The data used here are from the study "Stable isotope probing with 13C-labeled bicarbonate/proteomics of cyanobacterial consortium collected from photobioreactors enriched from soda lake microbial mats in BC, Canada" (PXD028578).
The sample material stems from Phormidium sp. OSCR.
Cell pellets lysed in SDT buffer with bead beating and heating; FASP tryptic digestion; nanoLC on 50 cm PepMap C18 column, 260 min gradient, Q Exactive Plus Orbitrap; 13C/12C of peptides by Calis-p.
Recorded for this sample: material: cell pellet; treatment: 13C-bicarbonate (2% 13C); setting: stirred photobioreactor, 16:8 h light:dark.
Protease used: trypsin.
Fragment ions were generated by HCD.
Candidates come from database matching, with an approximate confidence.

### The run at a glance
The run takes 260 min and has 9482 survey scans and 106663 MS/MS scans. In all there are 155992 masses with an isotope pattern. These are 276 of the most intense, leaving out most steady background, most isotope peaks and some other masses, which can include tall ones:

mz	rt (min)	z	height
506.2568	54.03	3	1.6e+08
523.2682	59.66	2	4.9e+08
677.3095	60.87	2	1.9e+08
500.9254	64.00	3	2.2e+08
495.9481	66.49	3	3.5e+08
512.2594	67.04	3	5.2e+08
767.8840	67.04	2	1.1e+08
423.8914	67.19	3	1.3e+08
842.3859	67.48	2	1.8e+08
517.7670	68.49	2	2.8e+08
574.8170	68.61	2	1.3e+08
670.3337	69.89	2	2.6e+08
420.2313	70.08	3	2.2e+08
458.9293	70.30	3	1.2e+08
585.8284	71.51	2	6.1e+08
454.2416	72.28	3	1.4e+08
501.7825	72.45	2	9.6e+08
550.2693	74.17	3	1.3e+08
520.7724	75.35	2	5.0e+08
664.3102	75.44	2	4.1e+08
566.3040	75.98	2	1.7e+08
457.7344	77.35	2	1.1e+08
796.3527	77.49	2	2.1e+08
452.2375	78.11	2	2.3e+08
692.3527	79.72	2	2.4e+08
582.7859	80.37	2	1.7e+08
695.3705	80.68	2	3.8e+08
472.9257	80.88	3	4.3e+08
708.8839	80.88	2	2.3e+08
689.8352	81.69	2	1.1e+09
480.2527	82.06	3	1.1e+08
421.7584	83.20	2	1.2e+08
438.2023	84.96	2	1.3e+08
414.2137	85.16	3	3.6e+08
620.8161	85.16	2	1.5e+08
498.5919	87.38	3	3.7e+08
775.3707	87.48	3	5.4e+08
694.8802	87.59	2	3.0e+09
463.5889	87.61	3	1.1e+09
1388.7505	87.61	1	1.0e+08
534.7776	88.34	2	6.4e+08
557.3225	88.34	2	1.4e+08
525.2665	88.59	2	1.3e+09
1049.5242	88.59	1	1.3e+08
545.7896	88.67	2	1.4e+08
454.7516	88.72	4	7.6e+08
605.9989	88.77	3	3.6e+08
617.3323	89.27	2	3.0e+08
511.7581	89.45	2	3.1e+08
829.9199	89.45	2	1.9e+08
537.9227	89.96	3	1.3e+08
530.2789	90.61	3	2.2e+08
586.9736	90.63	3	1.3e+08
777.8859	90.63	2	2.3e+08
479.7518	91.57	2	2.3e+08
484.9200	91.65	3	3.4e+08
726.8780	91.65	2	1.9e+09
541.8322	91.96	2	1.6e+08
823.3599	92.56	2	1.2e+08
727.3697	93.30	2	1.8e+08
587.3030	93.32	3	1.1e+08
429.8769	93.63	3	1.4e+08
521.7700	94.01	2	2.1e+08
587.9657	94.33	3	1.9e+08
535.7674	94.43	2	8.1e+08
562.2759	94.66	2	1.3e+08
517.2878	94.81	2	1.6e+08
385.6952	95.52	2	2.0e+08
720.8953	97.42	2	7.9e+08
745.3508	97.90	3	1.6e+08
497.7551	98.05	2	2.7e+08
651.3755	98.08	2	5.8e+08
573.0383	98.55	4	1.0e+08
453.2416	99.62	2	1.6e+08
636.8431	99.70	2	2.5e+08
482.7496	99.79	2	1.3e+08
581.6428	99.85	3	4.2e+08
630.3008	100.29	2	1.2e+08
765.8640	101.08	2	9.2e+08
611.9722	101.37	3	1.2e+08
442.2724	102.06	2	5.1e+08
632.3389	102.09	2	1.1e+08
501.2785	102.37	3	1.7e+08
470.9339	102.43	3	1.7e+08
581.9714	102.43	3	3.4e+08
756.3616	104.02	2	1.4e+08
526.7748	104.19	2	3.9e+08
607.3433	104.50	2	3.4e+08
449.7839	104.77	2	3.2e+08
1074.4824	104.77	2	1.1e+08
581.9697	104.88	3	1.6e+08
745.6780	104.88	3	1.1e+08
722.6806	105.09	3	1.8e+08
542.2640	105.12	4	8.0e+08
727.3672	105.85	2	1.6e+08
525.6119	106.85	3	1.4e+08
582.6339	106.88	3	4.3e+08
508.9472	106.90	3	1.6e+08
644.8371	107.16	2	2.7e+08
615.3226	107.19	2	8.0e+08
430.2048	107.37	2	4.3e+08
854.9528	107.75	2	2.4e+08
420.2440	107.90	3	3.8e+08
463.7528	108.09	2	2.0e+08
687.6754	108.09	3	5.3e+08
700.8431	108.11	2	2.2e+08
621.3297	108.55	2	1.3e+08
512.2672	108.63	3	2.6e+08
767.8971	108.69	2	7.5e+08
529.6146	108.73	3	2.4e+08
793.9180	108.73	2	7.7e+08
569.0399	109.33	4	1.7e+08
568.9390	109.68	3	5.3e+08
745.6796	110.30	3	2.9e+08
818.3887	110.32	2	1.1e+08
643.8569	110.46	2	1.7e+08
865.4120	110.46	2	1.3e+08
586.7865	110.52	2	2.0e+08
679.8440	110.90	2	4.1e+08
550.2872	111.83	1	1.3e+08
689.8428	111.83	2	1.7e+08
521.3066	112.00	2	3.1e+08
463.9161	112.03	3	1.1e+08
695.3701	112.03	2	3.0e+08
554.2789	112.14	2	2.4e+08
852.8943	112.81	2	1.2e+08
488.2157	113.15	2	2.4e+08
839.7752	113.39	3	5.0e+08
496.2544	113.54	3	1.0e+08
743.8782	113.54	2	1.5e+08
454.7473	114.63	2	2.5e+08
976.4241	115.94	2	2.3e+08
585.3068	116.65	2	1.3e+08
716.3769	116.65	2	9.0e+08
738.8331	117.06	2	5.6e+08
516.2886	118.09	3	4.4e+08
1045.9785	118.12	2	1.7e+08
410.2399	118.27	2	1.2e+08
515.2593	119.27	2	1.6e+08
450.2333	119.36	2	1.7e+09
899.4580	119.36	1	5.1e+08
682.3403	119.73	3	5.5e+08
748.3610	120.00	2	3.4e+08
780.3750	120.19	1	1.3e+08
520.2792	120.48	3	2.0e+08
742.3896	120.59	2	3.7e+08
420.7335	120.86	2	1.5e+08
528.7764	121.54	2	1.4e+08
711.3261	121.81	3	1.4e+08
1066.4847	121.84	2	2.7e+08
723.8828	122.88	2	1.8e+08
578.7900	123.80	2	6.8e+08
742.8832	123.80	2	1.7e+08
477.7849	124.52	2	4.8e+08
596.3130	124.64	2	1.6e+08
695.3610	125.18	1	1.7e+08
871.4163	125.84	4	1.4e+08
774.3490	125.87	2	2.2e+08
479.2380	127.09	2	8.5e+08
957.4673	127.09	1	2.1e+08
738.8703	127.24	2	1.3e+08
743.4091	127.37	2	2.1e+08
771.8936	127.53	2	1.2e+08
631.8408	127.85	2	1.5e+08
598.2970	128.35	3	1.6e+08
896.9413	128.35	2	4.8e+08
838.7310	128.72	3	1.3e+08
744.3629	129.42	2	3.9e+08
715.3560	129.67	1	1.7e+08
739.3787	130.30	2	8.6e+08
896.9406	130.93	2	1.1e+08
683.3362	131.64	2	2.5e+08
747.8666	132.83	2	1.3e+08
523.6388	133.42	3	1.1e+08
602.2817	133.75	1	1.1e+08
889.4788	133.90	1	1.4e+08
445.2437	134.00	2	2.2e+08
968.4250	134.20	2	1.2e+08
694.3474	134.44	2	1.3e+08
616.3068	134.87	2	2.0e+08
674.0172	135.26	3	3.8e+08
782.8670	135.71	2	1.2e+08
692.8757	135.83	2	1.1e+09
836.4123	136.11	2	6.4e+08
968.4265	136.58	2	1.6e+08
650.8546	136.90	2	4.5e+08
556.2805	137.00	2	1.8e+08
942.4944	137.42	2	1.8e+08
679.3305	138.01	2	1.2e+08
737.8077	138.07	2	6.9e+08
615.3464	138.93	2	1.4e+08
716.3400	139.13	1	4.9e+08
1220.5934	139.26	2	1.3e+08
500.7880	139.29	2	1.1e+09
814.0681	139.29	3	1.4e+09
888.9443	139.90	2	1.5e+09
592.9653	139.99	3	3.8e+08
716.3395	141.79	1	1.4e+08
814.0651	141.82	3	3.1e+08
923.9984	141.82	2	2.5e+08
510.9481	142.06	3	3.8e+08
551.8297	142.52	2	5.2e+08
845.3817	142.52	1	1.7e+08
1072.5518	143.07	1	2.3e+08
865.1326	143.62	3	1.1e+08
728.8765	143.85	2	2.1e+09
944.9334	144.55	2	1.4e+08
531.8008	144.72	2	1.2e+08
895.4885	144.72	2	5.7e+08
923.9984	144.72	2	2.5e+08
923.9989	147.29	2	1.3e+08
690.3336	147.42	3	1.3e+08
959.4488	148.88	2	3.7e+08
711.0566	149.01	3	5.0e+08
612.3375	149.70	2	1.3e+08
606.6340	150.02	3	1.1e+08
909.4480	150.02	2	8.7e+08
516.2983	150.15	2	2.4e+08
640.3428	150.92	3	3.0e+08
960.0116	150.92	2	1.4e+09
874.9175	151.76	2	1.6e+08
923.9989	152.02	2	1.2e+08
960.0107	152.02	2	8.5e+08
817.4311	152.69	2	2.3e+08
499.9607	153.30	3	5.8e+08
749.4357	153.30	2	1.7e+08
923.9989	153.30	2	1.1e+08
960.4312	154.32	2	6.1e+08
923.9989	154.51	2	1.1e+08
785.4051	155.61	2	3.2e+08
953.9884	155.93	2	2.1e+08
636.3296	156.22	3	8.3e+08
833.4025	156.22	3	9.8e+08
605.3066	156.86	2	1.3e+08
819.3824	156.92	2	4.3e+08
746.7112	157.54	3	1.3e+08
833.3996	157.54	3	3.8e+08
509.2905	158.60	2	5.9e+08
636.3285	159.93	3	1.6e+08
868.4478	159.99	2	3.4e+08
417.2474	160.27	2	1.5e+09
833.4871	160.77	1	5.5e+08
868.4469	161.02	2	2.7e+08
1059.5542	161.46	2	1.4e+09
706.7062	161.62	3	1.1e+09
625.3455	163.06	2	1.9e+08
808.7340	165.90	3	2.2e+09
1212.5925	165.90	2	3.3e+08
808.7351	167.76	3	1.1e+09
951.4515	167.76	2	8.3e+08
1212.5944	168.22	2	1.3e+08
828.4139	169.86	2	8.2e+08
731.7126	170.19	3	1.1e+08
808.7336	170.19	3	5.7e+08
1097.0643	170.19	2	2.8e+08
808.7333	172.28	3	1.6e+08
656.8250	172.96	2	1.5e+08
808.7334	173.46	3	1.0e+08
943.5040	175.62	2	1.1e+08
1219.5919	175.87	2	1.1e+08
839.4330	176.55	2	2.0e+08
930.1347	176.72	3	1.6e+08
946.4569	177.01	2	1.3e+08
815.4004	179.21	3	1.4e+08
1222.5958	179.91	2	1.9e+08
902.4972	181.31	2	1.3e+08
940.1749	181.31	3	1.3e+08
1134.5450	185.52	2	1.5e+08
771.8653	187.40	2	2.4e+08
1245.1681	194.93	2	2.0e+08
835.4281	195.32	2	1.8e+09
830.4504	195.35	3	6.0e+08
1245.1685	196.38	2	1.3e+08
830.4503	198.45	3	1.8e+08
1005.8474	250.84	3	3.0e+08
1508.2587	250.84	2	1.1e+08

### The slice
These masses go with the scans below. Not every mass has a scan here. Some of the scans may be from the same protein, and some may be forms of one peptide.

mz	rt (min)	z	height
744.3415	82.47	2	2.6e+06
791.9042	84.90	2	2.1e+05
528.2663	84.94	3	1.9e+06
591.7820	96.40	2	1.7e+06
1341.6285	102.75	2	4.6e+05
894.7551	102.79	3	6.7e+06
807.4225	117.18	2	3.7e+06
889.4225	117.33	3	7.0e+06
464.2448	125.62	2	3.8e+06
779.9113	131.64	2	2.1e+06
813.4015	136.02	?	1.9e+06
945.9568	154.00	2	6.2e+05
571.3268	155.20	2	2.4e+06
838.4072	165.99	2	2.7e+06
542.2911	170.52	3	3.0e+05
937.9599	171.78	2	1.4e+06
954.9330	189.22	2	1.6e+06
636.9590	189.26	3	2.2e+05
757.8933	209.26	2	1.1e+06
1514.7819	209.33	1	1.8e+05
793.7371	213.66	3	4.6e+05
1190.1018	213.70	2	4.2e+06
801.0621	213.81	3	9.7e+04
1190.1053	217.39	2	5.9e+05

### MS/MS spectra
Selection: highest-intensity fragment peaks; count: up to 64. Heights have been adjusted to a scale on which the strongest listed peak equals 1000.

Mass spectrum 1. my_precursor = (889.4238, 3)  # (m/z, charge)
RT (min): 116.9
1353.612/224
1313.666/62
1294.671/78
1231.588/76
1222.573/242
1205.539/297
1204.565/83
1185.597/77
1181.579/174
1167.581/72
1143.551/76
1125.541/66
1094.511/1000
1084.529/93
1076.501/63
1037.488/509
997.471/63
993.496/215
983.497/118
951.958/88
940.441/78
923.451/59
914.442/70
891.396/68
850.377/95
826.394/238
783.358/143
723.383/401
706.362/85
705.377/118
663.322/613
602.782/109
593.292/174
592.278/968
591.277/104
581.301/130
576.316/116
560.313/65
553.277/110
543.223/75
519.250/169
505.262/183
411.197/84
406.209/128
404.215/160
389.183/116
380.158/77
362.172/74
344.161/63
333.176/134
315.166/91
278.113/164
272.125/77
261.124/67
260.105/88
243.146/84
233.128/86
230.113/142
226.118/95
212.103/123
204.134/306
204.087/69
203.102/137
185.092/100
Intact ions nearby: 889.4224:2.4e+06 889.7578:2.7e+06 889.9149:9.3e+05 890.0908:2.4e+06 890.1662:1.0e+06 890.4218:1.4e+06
Peptide: AVYNKFPYTTQMQGPNYASTAEGK
Certainty: high, 99%
Also possible: nothing close
Labelled peaks: 204.134 y_2, 333.176 y_3, 404.215 y_4, 505.262 y_5, 663.322 y_7, 826.394 y_8, 940.441 y_9, 1037.488 y_10, 519.250 y_10++, 1094.511 y_11, 1222.573 y_12, 1353.612 y_13, 576.316 b_5, 723.383 b_6, 983.497 b_8, 1185.597 b_10, 1313.666 b_11, 315.166 y_3-H2O, 1076.501 y_11-H2O, 1204.565 y_12-H2O, 1205.539 y_12-NH3, 602.782 y_12-H2O++, 783.358 y_15-NH3++, 705.377 b_6-H2O, 706.362 b_6-NH3, 1167.581 b_10-H2O, 185.092 int. TT-H2O, 203.102 int. TT, 212.103 int. PN, 230.113 int. TQ, 233.128 int. PY-CO, 243.146 int. NK, 260.105 int. QM, 261.124 int. PY, 278.113 int. YN, 344.161 int. PYT-H2O, 362.172 int. PYT, 406.209 int. YNK, 553.277 int. YNKF, 591.277 int. PYTTQ

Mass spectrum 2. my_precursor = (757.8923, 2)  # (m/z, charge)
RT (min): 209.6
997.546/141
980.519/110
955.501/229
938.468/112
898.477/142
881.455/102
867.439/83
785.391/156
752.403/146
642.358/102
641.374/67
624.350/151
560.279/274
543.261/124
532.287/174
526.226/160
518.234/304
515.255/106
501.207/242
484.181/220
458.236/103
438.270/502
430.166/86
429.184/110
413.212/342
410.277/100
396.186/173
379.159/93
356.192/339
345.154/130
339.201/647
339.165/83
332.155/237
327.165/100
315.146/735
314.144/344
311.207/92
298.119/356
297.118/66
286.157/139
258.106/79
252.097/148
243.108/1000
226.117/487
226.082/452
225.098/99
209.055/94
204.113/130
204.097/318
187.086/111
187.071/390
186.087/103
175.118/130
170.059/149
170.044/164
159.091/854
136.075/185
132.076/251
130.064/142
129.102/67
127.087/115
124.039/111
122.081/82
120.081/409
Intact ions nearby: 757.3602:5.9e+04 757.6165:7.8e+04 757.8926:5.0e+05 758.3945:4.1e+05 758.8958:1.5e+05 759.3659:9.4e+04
Peptide: NQLGFPQIVWQNA
Certainty: high, 99%
Also possible: nothing close
Labelled peaks: 204.097 y_2, 332.155 y_3, 518.234 y_4, 955.501 y_8, 243.108 b_2, 356.192 b_3, 413.212 b_4, 560.279 b_5, 785.391 b_7, 898.477 b_8, 997.546 b_9, 186.087 y_2-H2O, 187.071 y_2-NH3, 314.144 y_3-H2O, 501.207 y_4-NH3, 938.468 y_8-NH3, 225.098 b_2-H2O, 226.082 b_2-NH3, 339.165 b_3-NH3, 396.186 b_4-NH3, 543.261 b_5-NH3, 881.455 b_8-NH3, 980.519 b_9-NH3, 532.287 a_5, 226.117 int. PQ, 286.157 int. VW, 315.146 int. WQ, 339.201 int. PQI, 429.184 int. WQN, 438.270 int. PQIV, 624.350 int. PQIVW, 752.403 int. PQIVWQ, 120.081 F immonium, 159.091 W immonium

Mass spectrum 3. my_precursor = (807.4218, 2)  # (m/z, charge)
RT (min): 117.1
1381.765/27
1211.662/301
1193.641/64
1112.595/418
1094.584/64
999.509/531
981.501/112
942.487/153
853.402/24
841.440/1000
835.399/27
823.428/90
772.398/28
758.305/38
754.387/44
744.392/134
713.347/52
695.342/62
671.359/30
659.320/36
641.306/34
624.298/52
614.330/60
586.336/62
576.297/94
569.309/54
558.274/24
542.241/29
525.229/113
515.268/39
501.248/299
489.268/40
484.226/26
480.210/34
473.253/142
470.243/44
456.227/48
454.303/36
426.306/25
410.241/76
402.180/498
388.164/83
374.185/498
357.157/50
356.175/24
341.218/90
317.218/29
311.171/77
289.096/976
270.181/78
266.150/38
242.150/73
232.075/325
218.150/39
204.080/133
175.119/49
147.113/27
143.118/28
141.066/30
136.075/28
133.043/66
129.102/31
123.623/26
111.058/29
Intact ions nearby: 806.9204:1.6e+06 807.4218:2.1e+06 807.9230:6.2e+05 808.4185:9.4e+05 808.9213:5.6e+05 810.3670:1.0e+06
Peptide: C[Carbamidomethyl]AGIVLGTPPASGDVAK selected as M+1
Certainty: high, 99%
Also possible: nothing close
Labelled peaks: 147.113 y_1, 218.150 y_2, 317.218 y_3, 489.268 y_5, 576.297 y_6, 744.392 y_8, 841.440 y_9, 942.487 y_10, 999.509 y_11, 1112.595 y_12, 1211.662 y_13, 1381.765 y_15, 232.075 b_2, 289.096 b_3, 402.180 b_4, 501.248 b_5, 614.330 b_6, 671.359 b_7, 772.398 b_8, 129.102 y_1-H2O, 823.428 y_9-H2O, 981.501 y_11-H2O, 1094.584 y_12-H2O, 1193.641 y_13-H2O, 754.387 b_8-H2O, 133.043 a_1, 204.080 a_2, 374.185 a_4, 473.253 a_5, 586.336 a_6, 242.150 int. AGI, 266.150 int. PPA, 270.181 int. GIV, 341.218 int. AGIV, 525.229 int. PPASGD

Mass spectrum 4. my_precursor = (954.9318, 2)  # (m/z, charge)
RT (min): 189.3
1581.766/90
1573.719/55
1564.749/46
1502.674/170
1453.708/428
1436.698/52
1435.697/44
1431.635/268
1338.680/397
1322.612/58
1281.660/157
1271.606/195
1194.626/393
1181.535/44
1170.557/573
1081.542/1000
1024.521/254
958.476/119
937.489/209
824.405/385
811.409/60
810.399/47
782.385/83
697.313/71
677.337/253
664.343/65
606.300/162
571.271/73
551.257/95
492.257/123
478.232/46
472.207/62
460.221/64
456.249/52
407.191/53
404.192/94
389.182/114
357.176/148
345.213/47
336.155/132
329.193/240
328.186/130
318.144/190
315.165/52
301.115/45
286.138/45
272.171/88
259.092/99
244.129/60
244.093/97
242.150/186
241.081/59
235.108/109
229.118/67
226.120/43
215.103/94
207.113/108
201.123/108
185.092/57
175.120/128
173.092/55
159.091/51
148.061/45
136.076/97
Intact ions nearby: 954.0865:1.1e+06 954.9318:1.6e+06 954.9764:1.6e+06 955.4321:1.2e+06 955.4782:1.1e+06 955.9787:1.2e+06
Peptide: AYTAAC[Carbamidomethyl]TPDFFLFGGDR
Certainty: high, 99%
Also possible: nothing close
Labelled peaks: 175.120 y_1, 404.192 y_4, 551.257 y_5, 664.343 y_6, 811.409 y_7, 958.476 y_8, 1170.557 y_10, 1271.606 y_11, 1431.635 y_12, 1502.674 y_13, 1573.719 y_14, 235.108 b_2, 336.155 b_3, 407.191 b_4, 478.232 b_5, 318.144 b_3-H2O, 389.182 b_4-H2O, 460.221 b_5-H2O, 207.113 a_2, 226.120 int. TAA-H2O, 244.129 int. TAA, 136.076 Y immonium

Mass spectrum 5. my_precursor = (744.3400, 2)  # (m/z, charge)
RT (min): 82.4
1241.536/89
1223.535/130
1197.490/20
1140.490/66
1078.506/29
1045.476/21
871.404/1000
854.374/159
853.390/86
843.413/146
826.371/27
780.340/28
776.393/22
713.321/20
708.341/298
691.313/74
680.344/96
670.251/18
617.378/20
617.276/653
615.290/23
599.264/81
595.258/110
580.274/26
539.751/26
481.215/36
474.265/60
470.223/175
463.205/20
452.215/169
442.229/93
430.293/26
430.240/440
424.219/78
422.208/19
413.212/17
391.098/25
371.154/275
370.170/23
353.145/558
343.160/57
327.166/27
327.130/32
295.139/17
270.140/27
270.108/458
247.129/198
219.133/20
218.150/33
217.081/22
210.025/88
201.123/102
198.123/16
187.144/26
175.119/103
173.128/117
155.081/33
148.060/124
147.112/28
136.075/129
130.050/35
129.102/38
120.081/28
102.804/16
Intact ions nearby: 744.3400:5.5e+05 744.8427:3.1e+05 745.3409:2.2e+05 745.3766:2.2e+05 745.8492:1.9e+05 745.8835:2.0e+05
Peptide: GAQSHNLYPGDTVE
Certainty: high, 99%
Also possible: nothing close
Labelled peaks: 148.060 y_1, 247.129 y_2, 463.205 y_4, 617.276 y_6, 780.340 y_7, 481.215 b_5, 595.258 b_6, 708.341 b_7, 871.404 b_8, 130.050 y_1-H2O, 599.264 y_6-H2O, 327.130 b_4-NH3, 691.313 b_7-NH3, 853.390 b_8-H2O, 854.374 b_8-NH3, 1223.535 b_12-H2O, 680.344 a_7, 843.413 a_8, 155.081 int. PG, 173.128 int. TV-CO, 201.123 int. TV, 217.081 int. DT, 270.108 int. PGD, 371.154 int. PGDT, 470.223 int. PGDTV, 136.075 Y immonium

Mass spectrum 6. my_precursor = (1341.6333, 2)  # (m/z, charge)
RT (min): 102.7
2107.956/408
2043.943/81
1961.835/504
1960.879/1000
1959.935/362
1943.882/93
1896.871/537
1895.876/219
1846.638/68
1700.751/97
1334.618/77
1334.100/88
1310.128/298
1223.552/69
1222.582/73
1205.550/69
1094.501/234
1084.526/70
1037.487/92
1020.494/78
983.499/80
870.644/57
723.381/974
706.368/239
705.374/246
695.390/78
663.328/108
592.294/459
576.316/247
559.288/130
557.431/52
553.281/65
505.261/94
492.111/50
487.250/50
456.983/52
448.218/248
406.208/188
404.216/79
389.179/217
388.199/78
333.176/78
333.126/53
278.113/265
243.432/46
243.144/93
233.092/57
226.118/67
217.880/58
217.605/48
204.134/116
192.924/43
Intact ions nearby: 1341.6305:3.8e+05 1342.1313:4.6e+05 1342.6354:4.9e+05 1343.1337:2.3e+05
Against scan 1, the neutral mass is about 16.00 Da heavier. The peaks in common include that scan's y_2, y_3, y_4, y_5, y_7, y_10, y_11 and y_12.
Peptide: AVYNKFPYTTQM[Oxidation]QGPNYASTAEGK
Certainty: high, 99%
Also possible: nothing close
Labelled peaks: 204.134 y_2, 333.176 y_3, 404.216 y_4, 505.261 y_5, 592.294 y_6, 663.328 y_7, 1037.487 y_10, 1094.501 y_11, 1222.582 y_12, 448.218 b_4, 576.316 b_5, 723.381 b_6, 983.499 b_8, 487.250 y_5-H2O, 1205.550 y_12-NH3, 1895.876 y_18-CH4SO, 559.288 b_5-NH3, 705.374 b_6-H2O, 695.390 a_6, 406.208 int. YNK

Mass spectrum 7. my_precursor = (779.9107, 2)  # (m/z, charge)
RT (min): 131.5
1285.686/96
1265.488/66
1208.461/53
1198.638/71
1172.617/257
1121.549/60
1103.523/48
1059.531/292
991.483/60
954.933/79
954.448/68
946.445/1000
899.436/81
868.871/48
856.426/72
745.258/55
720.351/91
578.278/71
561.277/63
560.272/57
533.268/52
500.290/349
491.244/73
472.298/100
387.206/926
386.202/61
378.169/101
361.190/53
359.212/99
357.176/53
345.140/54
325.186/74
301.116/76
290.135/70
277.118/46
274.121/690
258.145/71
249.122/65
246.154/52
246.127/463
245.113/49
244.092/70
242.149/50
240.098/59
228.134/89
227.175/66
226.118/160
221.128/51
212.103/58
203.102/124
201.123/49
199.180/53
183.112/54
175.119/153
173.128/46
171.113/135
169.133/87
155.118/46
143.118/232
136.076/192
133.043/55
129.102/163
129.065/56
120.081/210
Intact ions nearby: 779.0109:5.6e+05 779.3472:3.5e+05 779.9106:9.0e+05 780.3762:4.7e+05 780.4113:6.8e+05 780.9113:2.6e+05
Peptide: C[Carbamidomethyl]LIIIPETQSQEK
Certainty: high, 99%
Also possible: nothing close
Labelled peaks: 491.244 y_4, 720.351 y_6, 946.445 y_8, 1059.531 y_9, 1172.617 y_10, 274.121 b_2, 387.206 b_3, 500.290 b_4, 129.102 y_1-H2O, 258.145 y_2-H2O, 386.202 y_3-H2O, 133.043 a_1, 246.127 a_2, 359.212 a_3, 472.298 a_4, 199.180 int. LI-CO, 227.175 int. LI, 345.140 int. SQE

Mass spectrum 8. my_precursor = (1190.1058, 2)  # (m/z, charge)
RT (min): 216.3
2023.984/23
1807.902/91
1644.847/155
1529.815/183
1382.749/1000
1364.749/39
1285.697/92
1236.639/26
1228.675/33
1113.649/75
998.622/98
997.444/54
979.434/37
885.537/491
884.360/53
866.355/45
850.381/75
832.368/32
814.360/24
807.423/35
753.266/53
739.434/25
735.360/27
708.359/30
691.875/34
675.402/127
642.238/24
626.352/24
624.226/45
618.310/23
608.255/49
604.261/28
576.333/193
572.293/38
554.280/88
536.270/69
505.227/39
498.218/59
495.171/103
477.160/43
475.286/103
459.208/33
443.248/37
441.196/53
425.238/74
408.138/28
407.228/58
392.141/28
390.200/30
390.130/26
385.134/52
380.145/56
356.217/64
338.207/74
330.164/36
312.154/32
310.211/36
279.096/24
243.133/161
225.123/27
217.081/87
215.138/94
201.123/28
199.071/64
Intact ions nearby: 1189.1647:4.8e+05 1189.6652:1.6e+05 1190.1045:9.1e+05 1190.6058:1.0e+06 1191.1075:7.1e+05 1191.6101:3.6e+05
Peptide: ELLSEYDFPGDDIPIVTGSALK
Certainty: high, 99%
Also possible: nothing close
Labelled peaks: 475.286 y_5, 576.333 y_6, 675.402 y_7, 885.537 y_9, 998.622 y_10, 1113.649 y_11, 1228.675 y_12, 1285.697 y_13, 1382.749 y_14, 691.875 y_14++, 1529.815 y_15, 1644.847 y_16, 1807.902 y_17, 2023.984 y_19, 243.133 b_2, 356.217 b_3, 443.248 b_4, 572.293 b_5, 735.360 b_6, 850.381 b_7, 997.444 b_8, 1364.749 y_14-H2O, 225.123 b_2-H2O, 338.207 b_3-H2O, 425.238 b_4-H2O, 554.280 b_5-H2O, 832.368 b_7-H2O, 979.434 b_8-H2O, 215.138 a_2, 199.071 int. SE-H2O, 201.123 int. LS, 217.081 int. SE, 279.096 int. YD, 310.211 int. PIV, 312.154 int. LSE-H2O, 330.164 int. LSE, 380.145 int. SEY, 385.134 int. PGDD, 390.130 int. EYD-H2O, 408.138 int. EYD, 441.196 int. DDIP, 495.171 int. SEYD, 498.218 int. PGDDI

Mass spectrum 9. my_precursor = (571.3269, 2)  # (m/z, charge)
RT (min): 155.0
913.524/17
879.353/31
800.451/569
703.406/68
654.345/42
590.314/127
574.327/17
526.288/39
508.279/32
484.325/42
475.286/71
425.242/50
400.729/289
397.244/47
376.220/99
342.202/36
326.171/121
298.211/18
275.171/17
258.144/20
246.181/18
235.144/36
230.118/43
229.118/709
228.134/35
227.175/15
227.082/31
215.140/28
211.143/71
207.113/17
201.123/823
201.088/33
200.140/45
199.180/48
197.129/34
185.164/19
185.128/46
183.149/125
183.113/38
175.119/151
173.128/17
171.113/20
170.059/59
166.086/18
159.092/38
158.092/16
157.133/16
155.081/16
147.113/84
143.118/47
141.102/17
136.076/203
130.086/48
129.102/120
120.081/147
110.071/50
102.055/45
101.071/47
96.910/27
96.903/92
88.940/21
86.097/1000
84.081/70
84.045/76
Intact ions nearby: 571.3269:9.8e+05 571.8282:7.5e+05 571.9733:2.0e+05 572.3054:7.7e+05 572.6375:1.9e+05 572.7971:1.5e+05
Peptide: DLLPLDVTQK
Certainty: high, 99%
Also possible: nothing close
Labelled peaks: 147.113 y_1, 275.171 y_2, 376.220 y_3, 475.286 y_4, 590.314 y_5, 800.451 y_7, 400.729 y_7++, 229.118 b_2, 342.202 b_3, 129.102 y_1-H2O, 130.086 y_1-NH3, 258.144 y_2-NH3, 201.123 a_2, 183.149 int. LP-CO, 199.180 int. LL-CO, 211.143 int. LP, 227.175 int. LL, 326.171 int. PLD, 425.242 int. PLDV, 526.288 int. PLDVT, 654.345 int. PLDVTQ, 84.045 Q-NH3 immonium, 84.081 K-NH3 immonium, 86.097 L/I immonium, 101.071 Q immonium

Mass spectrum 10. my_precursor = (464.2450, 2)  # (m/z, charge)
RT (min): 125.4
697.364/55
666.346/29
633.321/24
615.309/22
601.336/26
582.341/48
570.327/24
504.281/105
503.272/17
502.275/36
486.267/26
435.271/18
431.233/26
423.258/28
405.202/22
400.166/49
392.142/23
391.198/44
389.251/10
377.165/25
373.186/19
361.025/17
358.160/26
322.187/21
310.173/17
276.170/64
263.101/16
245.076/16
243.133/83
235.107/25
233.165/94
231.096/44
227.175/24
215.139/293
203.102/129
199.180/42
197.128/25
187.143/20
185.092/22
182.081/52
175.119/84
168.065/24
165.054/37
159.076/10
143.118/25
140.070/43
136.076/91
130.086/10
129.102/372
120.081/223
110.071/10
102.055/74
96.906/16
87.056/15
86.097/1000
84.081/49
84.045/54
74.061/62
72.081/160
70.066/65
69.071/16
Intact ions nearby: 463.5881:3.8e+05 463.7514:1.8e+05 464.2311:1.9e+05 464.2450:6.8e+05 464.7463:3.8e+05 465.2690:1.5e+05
Peptide: LEDFKIY
Certainty: low, 40%
Also possible: other (low, 60%)
Labelled peaks: 182.081 y_1, 423.258 y_3, 570.327 y_4, 243.133 b_2, 358.160 b_3, 633.321 b_5, 615.309 b_5-H2O, 215.139 a_2, 235.107 int. DF-CO, 245.076 int. ED, 263.101 int. DF, 276.170 int. FK, 389.251 int. FKI, 391.198 int. DFK, 392.142 int. EDF, 504.281 int. DFKI, 84.045 E-H2O immonium, 84.081 K-NH3 immonium, 86.097 L/I immonium, 102.055 E immonium, 120.081 F immonium, 136.076 Y immonium

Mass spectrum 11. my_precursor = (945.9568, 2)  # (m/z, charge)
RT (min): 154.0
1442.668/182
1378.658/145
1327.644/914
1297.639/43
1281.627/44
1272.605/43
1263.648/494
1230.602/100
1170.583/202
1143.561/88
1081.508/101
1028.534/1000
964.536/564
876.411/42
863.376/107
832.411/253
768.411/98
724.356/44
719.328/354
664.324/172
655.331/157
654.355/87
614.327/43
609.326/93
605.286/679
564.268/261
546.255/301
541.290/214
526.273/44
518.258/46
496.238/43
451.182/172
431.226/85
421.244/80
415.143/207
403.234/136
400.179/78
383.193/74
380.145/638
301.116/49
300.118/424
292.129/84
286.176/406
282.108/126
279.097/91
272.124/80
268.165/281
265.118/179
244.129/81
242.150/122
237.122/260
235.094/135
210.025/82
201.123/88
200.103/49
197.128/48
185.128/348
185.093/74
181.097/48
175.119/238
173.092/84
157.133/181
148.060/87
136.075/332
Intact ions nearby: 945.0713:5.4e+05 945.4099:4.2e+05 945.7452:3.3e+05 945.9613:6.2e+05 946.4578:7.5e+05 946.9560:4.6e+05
Peptide: LATYDPSDPVLNPM[Oxidation]WR
Certainty: fairly high, 95%
Also possible: nothing close
Labelled peaks: 175.119 y_1, 605.286 y_4, 719.328 y_5, 832.411 y_6, 1028.534 y_8, 1143.561 y_9, 1230.602 y_10, 1327.644 y_11, 664.324 y_11++, 1442.668 y_12, 185.128 b_2, 286.176 b_3, 564.268 b_5, 863.376 b_8, 541.290 y_4-CH4SO, 655.331 y_5-CH4SO, 768.411 y_6-CH4SO, 964.536 y_8-CH4SO, 1263.648 y_11-CH4SO, 268.165 b_3-H2O, 431.226 b_4-H2O, 546.255 b_5-H2O, 157.133 a_2, 173.092 int. AT, 185.093 int. PS, 197.128 int. PV, 237.122 int. TY-CO, 265.118 int. TY, 279.097 int. YD, 282.108 int. DPS-H2O, 300.118 int. DPS, 380.145 int. TYD, 415.143 int. DPSD, 451.182 int. ATYD, 496.238 int. PSDPV, 609.326 int. PSDPVL, 136.075 Y immonium

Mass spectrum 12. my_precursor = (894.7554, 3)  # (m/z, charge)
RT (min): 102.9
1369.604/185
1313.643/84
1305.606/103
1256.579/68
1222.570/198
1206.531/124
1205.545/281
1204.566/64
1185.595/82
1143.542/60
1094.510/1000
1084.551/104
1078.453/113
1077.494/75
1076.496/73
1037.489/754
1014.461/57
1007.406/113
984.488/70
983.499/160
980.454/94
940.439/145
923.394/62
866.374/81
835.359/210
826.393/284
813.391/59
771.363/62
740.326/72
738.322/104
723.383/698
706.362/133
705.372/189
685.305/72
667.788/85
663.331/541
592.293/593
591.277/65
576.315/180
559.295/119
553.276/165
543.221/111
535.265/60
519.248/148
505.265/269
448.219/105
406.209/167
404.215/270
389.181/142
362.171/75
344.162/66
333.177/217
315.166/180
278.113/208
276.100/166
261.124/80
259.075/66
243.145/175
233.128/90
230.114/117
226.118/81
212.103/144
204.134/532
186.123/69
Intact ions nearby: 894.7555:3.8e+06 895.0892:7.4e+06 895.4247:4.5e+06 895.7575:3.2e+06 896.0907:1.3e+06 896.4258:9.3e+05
Same neutral mass as scan 6, in a different charge state and at about the same time. The peaks in common include that scan's y_3, y_4, y_5, y_6, y_7, y_10, y_11 and y_12.
Peptide: AVYNKFPYTTQM[Oxidation]QGPNYASTAEGK
Certainty: high, 99%
Also possible: nothing close
Labelled peaks: 204.134 y_2, 333.177 y_3, 404.215 y_4, 505.265 y_5, 592.293 y_6, 663.331 y_7, 826.393 y_8, 940.439 y_9, 1037.489 y_10, 519.248 y_10++, 1094.510 y_11, 1222.570 y_12, 1369.604 y_13, 685.305 y_13++, 1256.579 y_22++, 448.219 b_4, 576.315 b_5, 723.383 b_6, 983.499 b_8, 1084.551 b_9, 1185.595 b_10, 1313.643 b_11, 186.123 y_2-H2O, 315.166 y_3-H2O, 1076.496 y_11-H2O, 1077.494 y_11-NH3, 1204.566 y_12-H2O, 1205.545 y_12-NH3, 1305.606 y_13-CH4SO, 740.326 y_14-H2O++, 705.372 b_6-H2O, 706.362 b_6-NH3, 212.103 int. PN, 230.114 int. TQ, 233.128 int. PY-CO, 243.145 int. NK, 261.124 int. PY, 276.100 int. QM[Oxidation], 278.113 int. YN, 344.162 int. PYT-H2O, 362.171 int. PYT, 406.209 int. YNK, 553.276 int. YNKF, 591.277 int. PYTTQ

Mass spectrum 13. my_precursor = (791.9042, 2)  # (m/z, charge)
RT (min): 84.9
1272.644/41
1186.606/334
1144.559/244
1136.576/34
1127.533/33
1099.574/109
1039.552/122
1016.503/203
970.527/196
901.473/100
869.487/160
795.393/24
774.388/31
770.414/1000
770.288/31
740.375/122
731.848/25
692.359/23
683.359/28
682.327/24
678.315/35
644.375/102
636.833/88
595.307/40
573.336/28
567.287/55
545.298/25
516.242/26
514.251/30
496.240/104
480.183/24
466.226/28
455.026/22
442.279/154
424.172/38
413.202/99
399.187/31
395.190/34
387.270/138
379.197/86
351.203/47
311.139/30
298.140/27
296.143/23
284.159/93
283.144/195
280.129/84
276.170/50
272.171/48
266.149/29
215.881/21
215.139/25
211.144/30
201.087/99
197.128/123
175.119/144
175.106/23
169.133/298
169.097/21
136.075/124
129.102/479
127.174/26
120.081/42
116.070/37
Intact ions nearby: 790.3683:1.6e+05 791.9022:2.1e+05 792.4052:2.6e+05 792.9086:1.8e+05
Peptide: YFKQDQEAADLVR
Certainty: fairly high, 90%
Also possible: nothing close
Labelled peaks: 175.119 y_1, 387.270 y_3, 573.336 y_5, 644.375 y_6, 901.473 y_8, 1016.503 y_9, 1144.559 y_10, 1272.644 y_11, 636.833 y_11++, 311.139 b_2, 567.287 b_4, 682.327 b_5, 1127.533 y_10-NH3, 283.144 a_2, 120.081 F immonium, 136.075 Y immonium

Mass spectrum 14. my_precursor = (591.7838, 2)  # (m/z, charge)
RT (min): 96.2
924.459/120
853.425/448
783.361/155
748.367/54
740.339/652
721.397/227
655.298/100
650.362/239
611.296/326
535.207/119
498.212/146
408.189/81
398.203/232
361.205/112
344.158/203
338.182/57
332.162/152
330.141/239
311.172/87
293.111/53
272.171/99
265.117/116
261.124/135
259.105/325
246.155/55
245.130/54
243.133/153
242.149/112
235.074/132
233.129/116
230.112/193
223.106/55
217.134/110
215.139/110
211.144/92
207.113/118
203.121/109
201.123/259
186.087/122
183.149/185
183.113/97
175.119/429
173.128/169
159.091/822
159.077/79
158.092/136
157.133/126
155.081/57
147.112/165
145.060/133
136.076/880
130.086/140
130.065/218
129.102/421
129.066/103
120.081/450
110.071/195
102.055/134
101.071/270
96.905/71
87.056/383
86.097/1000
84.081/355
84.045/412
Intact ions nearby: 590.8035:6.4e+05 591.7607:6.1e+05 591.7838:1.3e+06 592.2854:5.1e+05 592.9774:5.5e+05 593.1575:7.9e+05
Peptide: SGNALELC[Carbamidomethyl]YR
Certainty: high, 99%
Also possible: nothing close
Labelled peaks: 175.119 y_1, 338.182 y_2, 498.212 y_3, 611.296 y_4, 740.339 y_5, 853.425 y_6, 924.459 y_7, 145.060 b_2, 259.105 b_3, 330.141 b_4, 158.092 y_1-NH3, 84.045 E-H2O immonium, 86.097 L/I immonium, 87.056 N immonium, 102.055 E immonium, 136.076 Y immonium

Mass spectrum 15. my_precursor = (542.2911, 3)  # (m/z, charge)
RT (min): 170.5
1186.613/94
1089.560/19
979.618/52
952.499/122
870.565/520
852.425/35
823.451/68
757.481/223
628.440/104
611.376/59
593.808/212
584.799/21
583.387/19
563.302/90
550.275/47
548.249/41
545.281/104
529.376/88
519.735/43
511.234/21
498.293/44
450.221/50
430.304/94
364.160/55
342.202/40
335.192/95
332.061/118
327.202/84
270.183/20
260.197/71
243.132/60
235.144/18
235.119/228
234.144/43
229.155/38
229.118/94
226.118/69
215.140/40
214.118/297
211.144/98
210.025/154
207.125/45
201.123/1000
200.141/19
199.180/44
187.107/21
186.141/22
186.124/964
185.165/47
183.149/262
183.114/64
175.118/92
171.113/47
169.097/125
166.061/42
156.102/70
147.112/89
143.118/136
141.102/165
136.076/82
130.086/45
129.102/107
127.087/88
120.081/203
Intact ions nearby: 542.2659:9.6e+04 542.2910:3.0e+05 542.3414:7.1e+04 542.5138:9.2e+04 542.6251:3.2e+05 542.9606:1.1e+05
Peptide: DIPLPHEFILDTSK
Certainty: high, 99%
Also possible: nothing close
Labelled peaks: 147.112 y_1, 234.144 y_2, 335.192 y_3, 450.221 y_4, 563.302 y_5, 823.451 y_7, 952.499 y_8, 1089.560 y_9, 545.281 y_9++, 1186.613 y_10, 593.808 y_10++, 229.118 b_2, 129.102 y_1-H2O, 130.086 y_1-NH3, 584.799 y_10-H2O++, 201.123 a_2, 342.202 int. ILD, 364.160 int. PHE, 120.081 F immonium

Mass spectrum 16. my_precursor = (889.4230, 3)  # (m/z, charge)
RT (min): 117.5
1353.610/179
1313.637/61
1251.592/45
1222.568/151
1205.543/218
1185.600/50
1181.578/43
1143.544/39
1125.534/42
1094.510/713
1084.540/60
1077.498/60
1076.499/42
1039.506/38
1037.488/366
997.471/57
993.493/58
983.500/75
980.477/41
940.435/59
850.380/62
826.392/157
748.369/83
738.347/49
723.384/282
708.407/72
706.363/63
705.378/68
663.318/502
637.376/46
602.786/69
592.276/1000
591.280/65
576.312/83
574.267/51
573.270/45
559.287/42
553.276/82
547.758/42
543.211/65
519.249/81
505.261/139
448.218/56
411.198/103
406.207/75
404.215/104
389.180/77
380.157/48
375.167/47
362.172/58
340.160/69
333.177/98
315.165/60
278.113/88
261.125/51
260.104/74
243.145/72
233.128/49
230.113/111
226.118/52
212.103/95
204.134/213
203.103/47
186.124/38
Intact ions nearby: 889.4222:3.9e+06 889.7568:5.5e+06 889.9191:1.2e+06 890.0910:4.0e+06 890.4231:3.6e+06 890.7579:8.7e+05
The same precursor as scan 1. Shared peaks include scan 1's y_5, y_8, y_9, y_10, y_10++, y_11, y_12 and y_13.
Peptide: AVYNKFPYTTQMQGPNYASTAEGK
Certainty: high, 99%
Also possible: nothing close
Labelled peaks: 204.134 y_2, 333.177 y_3, 404.215 y_4, 505.261 y_5, 826.392 y_8, 940.435 y_9, 1037.488 y_10, 519.249 y_10++, 1094.510 y_11, 547.758 y_11++, 1222.568 y_12, 1353.610 y_13, 448.218 b_4, 576.312 b_5, 723.384 b_6, 983.500 b_8, 1084.540 b_9, 1185.600 b_10, 186.124 y_2-H2O, 315.165 y_3-H2O, 1076.499 y_11-H2O, 1205.543 y_12-NH3, 602.786 y_12-H2O++, 559.287 b_5-NH3, 203.103 int. TT, 212.103 int. PN, 230.113 int. TQ, 233.128 int. PY-CO, 243.145 int. NK, 260.104 int. QM, 261.125 int. PY, 278.113 int. YN, 362.172 int. PYT, 375.167 int. PNY, 406.207 int. YNK, 553.276 int. YNKF, 591.280 int. PYTTQ

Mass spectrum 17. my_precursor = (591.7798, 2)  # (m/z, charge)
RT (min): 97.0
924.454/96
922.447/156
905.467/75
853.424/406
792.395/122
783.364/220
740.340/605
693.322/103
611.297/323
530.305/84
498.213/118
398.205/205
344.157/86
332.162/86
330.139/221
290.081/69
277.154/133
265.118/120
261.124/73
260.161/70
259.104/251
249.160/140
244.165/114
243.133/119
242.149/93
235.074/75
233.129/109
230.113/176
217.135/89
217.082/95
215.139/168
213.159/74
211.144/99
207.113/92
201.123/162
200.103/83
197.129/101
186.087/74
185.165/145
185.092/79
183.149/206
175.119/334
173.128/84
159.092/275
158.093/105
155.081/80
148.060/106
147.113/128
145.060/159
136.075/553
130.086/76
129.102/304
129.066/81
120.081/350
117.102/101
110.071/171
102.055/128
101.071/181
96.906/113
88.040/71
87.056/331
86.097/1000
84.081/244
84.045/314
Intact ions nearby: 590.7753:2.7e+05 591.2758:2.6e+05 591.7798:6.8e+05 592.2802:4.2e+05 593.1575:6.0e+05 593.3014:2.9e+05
Same precursor as scan 14. Recurring here: scan 14's b_3, b_4, y_1, y_3, y_4, y_5, y_6 and y_7.
Peptide: SGNALELC[Carbamidomethyl]YR
Certainty: high, 99%
Also possible: nothing close
Labelled peaks: 175.119 y_1, 498.213 y_3, 611.297 y_4, 740.340 y_5, 853.424 y_6, 924.454 y_7, 145.060 b_2, 259.104 b_3, 330.139 b_4, 158.093 y_1-NH3, 84.045 E-H2O immonium, 86.097 L/I immonium, 87.056 N immonium, 102.055 E immonium, 136.075 Y immonium

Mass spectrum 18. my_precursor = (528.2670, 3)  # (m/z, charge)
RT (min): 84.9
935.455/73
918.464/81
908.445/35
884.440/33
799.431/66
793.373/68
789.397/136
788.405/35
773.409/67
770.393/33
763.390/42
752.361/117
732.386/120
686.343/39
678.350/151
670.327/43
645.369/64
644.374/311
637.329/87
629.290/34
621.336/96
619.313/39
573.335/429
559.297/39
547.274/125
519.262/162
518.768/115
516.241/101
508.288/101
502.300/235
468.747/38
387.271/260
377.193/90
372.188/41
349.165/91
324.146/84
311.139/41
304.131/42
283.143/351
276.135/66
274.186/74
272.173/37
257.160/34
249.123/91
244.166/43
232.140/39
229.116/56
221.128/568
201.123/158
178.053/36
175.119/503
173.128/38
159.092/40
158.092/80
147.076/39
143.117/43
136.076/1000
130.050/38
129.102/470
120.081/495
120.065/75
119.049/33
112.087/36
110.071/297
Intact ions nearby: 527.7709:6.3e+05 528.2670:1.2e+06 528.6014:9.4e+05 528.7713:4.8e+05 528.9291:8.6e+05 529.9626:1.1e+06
The same neutral mass as scan 13, in a different charge state and at about the same time. The peaks in common include scan 13's b_2, y_1, y_3, y_5 and y_6.
Peptide: YFKQDQEAADLVR
Certainty: high, 99%
Also possible: nothing close
Labelled peaks: 175.119 y_1, 274.186 y_2, 387.271 y_3, 502.300 y_4, 573.335 y_5, 644.374 y_6, 773.409 y_7, 311.139 b_2, 158.092 y_1-NH3, 257.160 y_2-NH3, 884.440 y_8-NH3, 283.143 a_2, 201.123 int. DL-CO, 229.116 int. DL, 372.188 int. KQD, 112.087 R-NH3 immonium, 120.081 F immonium, 136.076 Y immonium

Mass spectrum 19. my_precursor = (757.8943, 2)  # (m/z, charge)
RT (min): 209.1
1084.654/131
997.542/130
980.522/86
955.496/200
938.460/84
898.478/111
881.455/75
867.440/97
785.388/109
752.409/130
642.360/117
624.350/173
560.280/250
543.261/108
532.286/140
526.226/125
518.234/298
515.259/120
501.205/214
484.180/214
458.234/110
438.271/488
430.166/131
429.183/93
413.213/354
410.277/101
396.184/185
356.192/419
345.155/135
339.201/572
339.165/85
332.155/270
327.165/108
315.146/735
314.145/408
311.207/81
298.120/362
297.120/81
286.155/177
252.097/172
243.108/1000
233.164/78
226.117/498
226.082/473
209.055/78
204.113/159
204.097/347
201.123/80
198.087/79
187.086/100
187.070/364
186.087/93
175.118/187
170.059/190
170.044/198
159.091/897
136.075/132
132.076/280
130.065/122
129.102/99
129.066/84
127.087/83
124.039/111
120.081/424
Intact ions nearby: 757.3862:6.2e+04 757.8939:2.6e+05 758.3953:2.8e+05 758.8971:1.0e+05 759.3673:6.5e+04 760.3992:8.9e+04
Same precursor as scan 2. Recurring here: that scan's b_5, b_7, b_8, b_9, y_2, y_3, y_4 and y_8.
Peptide: NQLGFPQIVWQNA
Certainty: high, 99%
Also possible: nothing close
Labelled peaks: 204.097 y_2, 332.155 y_3, 518.234 y_4, 955.496 y_8, 243.108 b_2, 356.192 b_3, 413.213 b_4, 560.280 b_5, 785.388 b_7, 898.478 b_8, 997.542 b_9, 186.087 y_2-H2O, 187.070 y_2-NH3, 314.145 y_3-H2O, 501.205 y_4-NH3, 938.460 y_8-NH3, 226.082 b_2-NH3, 339.165 b_3-NH3, 396.184 b_4-NH3, 881.455 b_8-NH3, 980.522 b_9-NH3, 532.286 a_5, 226.117 int. PQ, 286.155 int. VW, 315.146 int. WQ, 339.201 int. PQI, 429.183 int. WQN, 438.271 int. PQIV, 624.350 int. PQIVW, 752.409 int. PQIVWQ, 120.081 F immonium, 159.091 W immonium

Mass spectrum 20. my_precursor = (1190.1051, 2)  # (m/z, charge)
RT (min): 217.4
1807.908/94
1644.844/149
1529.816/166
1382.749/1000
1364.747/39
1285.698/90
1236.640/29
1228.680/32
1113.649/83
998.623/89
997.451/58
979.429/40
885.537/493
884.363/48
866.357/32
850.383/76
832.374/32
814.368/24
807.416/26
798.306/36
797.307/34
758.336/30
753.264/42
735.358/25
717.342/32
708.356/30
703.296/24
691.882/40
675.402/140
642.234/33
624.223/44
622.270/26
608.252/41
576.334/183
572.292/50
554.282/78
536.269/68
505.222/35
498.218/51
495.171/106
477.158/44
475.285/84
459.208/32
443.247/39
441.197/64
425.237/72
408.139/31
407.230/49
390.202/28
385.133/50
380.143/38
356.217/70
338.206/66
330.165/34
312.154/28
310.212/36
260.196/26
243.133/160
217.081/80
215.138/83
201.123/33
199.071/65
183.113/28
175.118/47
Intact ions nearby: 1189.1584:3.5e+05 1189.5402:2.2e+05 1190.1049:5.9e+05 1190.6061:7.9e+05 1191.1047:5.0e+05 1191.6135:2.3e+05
The same precursor as scan 8. Shared peaks include that scan's y_11, y_12, y_13, y_14, y_14++, y_15, y_16 and y_17.
Peptide: ELLSEYDFPGDDIPIVTGSALK
Certainty: high, 99%
Also possible: nothing close
Labelled peaks: 260.196 y_2, 475.285 y_5, 576.334 y_6, 675.402 y_7, 885.537 y_9, 998.623 y_10, 1113.649 y_11, 1228.680 y_12, 1285.698 y_13, 1382.749 y_14, 691.882 y_14++, 1529.816 y_15, 1644.844 y_16, 1807.908 y_17, 243.133 b_2, 356.217 b_3, 443.247 b_4, 572.292 b_5, 735.358 b_6, 850.383 b_7, 997.451 b_8, 1364.747 y_14-H2O, 338.206 b_3-H2O, 425.237 b_4-H2O, 554.282 b_5-H2O, 717.342 b_6-H2O, 832.374 b_7-H2O, 215.138 a_2, 183.113 int. LS-H2O, 199.071 int. SE-H2O, 201.123 int. LS, 217.081 int. SE, 310.212 int. PIV, 312.154 int. LSE-H2O, 330.165 int. LSE, 380.143 int. SEY, 385.133 int. PGDD, 408.139 int. EYD, 441.197 int. DDIP, 495.171 int. SEYD, 498.218 int. PGDDI

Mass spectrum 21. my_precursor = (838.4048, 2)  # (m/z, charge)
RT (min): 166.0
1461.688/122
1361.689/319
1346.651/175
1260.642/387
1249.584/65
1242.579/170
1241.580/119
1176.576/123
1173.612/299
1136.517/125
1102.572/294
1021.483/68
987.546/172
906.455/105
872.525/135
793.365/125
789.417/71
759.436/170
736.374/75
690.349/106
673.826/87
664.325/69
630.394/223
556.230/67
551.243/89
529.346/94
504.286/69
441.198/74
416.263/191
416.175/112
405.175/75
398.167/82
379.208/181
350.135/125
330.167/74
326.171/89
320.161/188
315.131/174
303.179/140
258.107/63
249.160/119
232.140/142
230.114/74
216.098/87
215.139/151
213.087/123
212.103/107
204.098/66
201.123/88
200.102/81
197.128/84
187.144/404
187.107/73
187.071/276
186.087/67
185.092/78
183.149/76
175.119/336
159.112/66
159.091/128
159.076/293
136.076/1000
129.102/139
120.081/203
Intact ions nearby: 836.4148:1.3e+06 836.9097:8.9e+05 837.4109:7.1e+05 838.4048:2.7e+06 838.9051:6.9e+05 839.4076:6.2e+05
Peptide: not identified

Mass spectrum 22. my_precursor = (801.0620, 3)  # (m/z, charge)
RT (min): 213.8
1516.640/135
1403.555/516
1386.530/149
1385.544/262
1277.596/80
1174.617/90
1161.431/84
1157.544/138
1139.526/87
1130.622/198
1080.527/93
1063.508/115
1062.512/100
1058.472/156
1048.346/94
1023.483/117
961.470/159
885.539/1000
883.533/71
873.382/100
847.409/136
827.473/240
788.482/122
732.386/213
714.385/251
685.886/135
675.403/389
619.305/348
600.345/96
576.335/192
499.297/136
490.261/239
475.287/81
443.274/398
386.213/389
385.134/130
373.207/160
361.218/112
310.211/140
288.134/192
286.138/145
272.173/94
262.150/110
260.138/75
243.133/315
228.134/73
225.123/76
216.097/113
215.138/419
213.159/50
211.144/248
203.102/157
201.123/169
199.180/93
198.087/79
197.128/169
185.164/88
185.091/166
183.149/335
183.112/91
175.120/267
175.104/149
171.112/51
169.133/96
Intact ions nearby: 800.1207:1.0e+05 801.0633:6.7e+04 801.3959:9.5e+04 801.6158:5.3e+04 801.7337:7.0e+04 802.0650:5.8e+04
Peptide: ELLSEYDFPGDDIPIVTGSALK, carrying a sodium ion in place of a proton (+21.982 Da) at an undetermined site
Certainty: low, 40%
Also possible: other (low, 60%)
Labelled peaks: 475.287 y_5, 576.335 y_6, 675.403 y_7, 788.482 y_8, 885.539 y_9, 443.274 y_9++, 1023.483 y_19++, 243.133 b_2, 1403.555 b_12, 1516.640 b_13, 201.123 y_4-NH3++, 225.123 b_2-H2O, 1385.544 b_12-H2O, 215.138 a_2, 198.087 int. GSA-H2O, 216.097 int. GSA, 310.211 int. PIV

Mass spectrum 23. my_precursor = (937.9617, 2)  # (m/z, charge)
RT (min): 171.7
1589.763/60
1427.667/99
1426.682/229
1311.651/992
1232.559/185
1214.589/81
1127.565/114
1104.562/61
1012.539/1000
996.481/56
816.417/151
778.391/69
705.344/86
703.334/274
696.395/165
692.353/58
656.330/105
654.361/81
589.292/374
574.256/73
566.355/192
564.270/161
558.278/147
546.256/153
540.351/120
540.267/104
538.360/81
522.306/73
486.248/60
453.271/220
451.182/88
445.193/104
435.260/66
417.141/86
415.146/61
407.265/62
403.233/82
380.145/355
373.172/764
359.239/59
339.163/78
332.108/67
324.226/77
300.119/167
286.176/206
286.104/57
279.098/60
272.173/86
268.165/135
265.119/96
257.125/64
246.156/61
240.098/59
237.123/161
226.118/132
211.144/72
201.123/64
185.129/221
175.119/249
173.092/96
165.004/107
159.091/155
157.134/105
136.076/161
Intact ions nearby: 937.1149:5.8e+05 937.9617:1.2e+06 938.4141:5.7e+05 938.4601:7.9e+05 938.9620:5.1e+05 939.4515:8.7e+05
Compared with scan 11, the neutral mass is about 15.99 Da lighter. Recurring here: scan 11's b_2, b_3, b_5 and y_1. Shifted by that mass: that scan's y_4 to 589.292, y_5 to 703.334, y_6 to 816.417, y_8 to 1012.539, y_9 to 1127.565.
Peptide: LATYDPSDPVLNPMWR
Certainty: high, 99%
Also possible: nothing close
Labelled peaks: 175.119 y_1, 589.292 y_4, 703.334 y_5, 816.417 y_6, 1012.539 y_8, 1127.565 y_9, 1214.589 y_10, 1311.651 y_11, 656.330 y_11++, 1426.682 y_12, 185.129 b_2, 286.176 b_3, 564.270 b_5, 268.165 b_3-H2O, 546.256 b_5-H2O, 157.134 a_2, 173.092 int. AT, 237.123 int. TY-CO, 265.119 int. TY, 279.098 int. YD, 300.119 int. DPS, 380.145 int. TYD, 415.146 int. DPSD, 451.182 int. ATYD, 136.076 Y immonium, 159.091 W immonium

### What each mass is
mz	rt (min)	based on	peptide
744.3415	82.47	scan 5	GAQSHNLYPGDTVE
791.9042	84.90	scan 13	YFKQDQEAADLVR
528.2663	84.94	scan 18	YFKQDQEAADLVR
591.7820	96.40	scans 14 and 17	SGNALELC[Carbamidomethyl]YR
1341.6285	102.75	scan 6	AVYNKFPYTTQM[Oxidation]QGPNYASTAEGK
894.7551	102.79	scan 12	AVYNKFPYTTQM[Oxidation]QGPNYASTAEGK
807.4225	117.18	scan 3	C[Carbamidomethyl]AGIVLGTPPASGDVAK selected as M+1
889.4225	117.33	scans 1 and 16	AVYNKFPYTTQMQGPNYASTAEGK
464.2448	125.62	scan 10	LEDFKIY (only a guess)
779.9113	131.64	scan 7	C[Carbamidomethyl]LIIIPETQSQEK
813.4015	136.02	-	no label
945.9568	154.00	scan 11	LATYDPSDPVLNPM[Oxidation]WR
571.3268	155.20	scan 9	DLLPLDVTQK
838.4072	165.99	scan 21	no label
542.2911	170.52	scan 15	DIPLPHEFILDTSK
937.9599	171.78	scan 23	LATYDPSDPVLNPMWR
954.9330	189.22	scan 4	AYTAAC[Carbamidomethyl]TPDFFLFGGDR
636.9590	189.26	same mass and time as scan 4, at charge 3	AYTAAC[Carbamidomethyl]TPDFFLFGGDR
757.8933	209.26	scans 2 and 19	NQLGFPQIVWQNA
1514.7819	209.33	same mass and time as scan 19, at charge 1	NQLGFPQIVWQNA
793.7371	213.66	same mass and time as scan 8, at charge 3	ELLSEYDFPGDDIPIVTGSALK
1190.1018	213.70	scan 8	ELLSEYDFPGDDIPIVTGSALK
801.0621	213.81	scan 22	ELLSEYDFPGDDIPIVTGSALK plus a sodium ion in place of a proton (+21.982 Da), site not determined (only a guess)
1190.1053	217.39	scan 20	ELLSEYDFPGDDIPIVTGSALK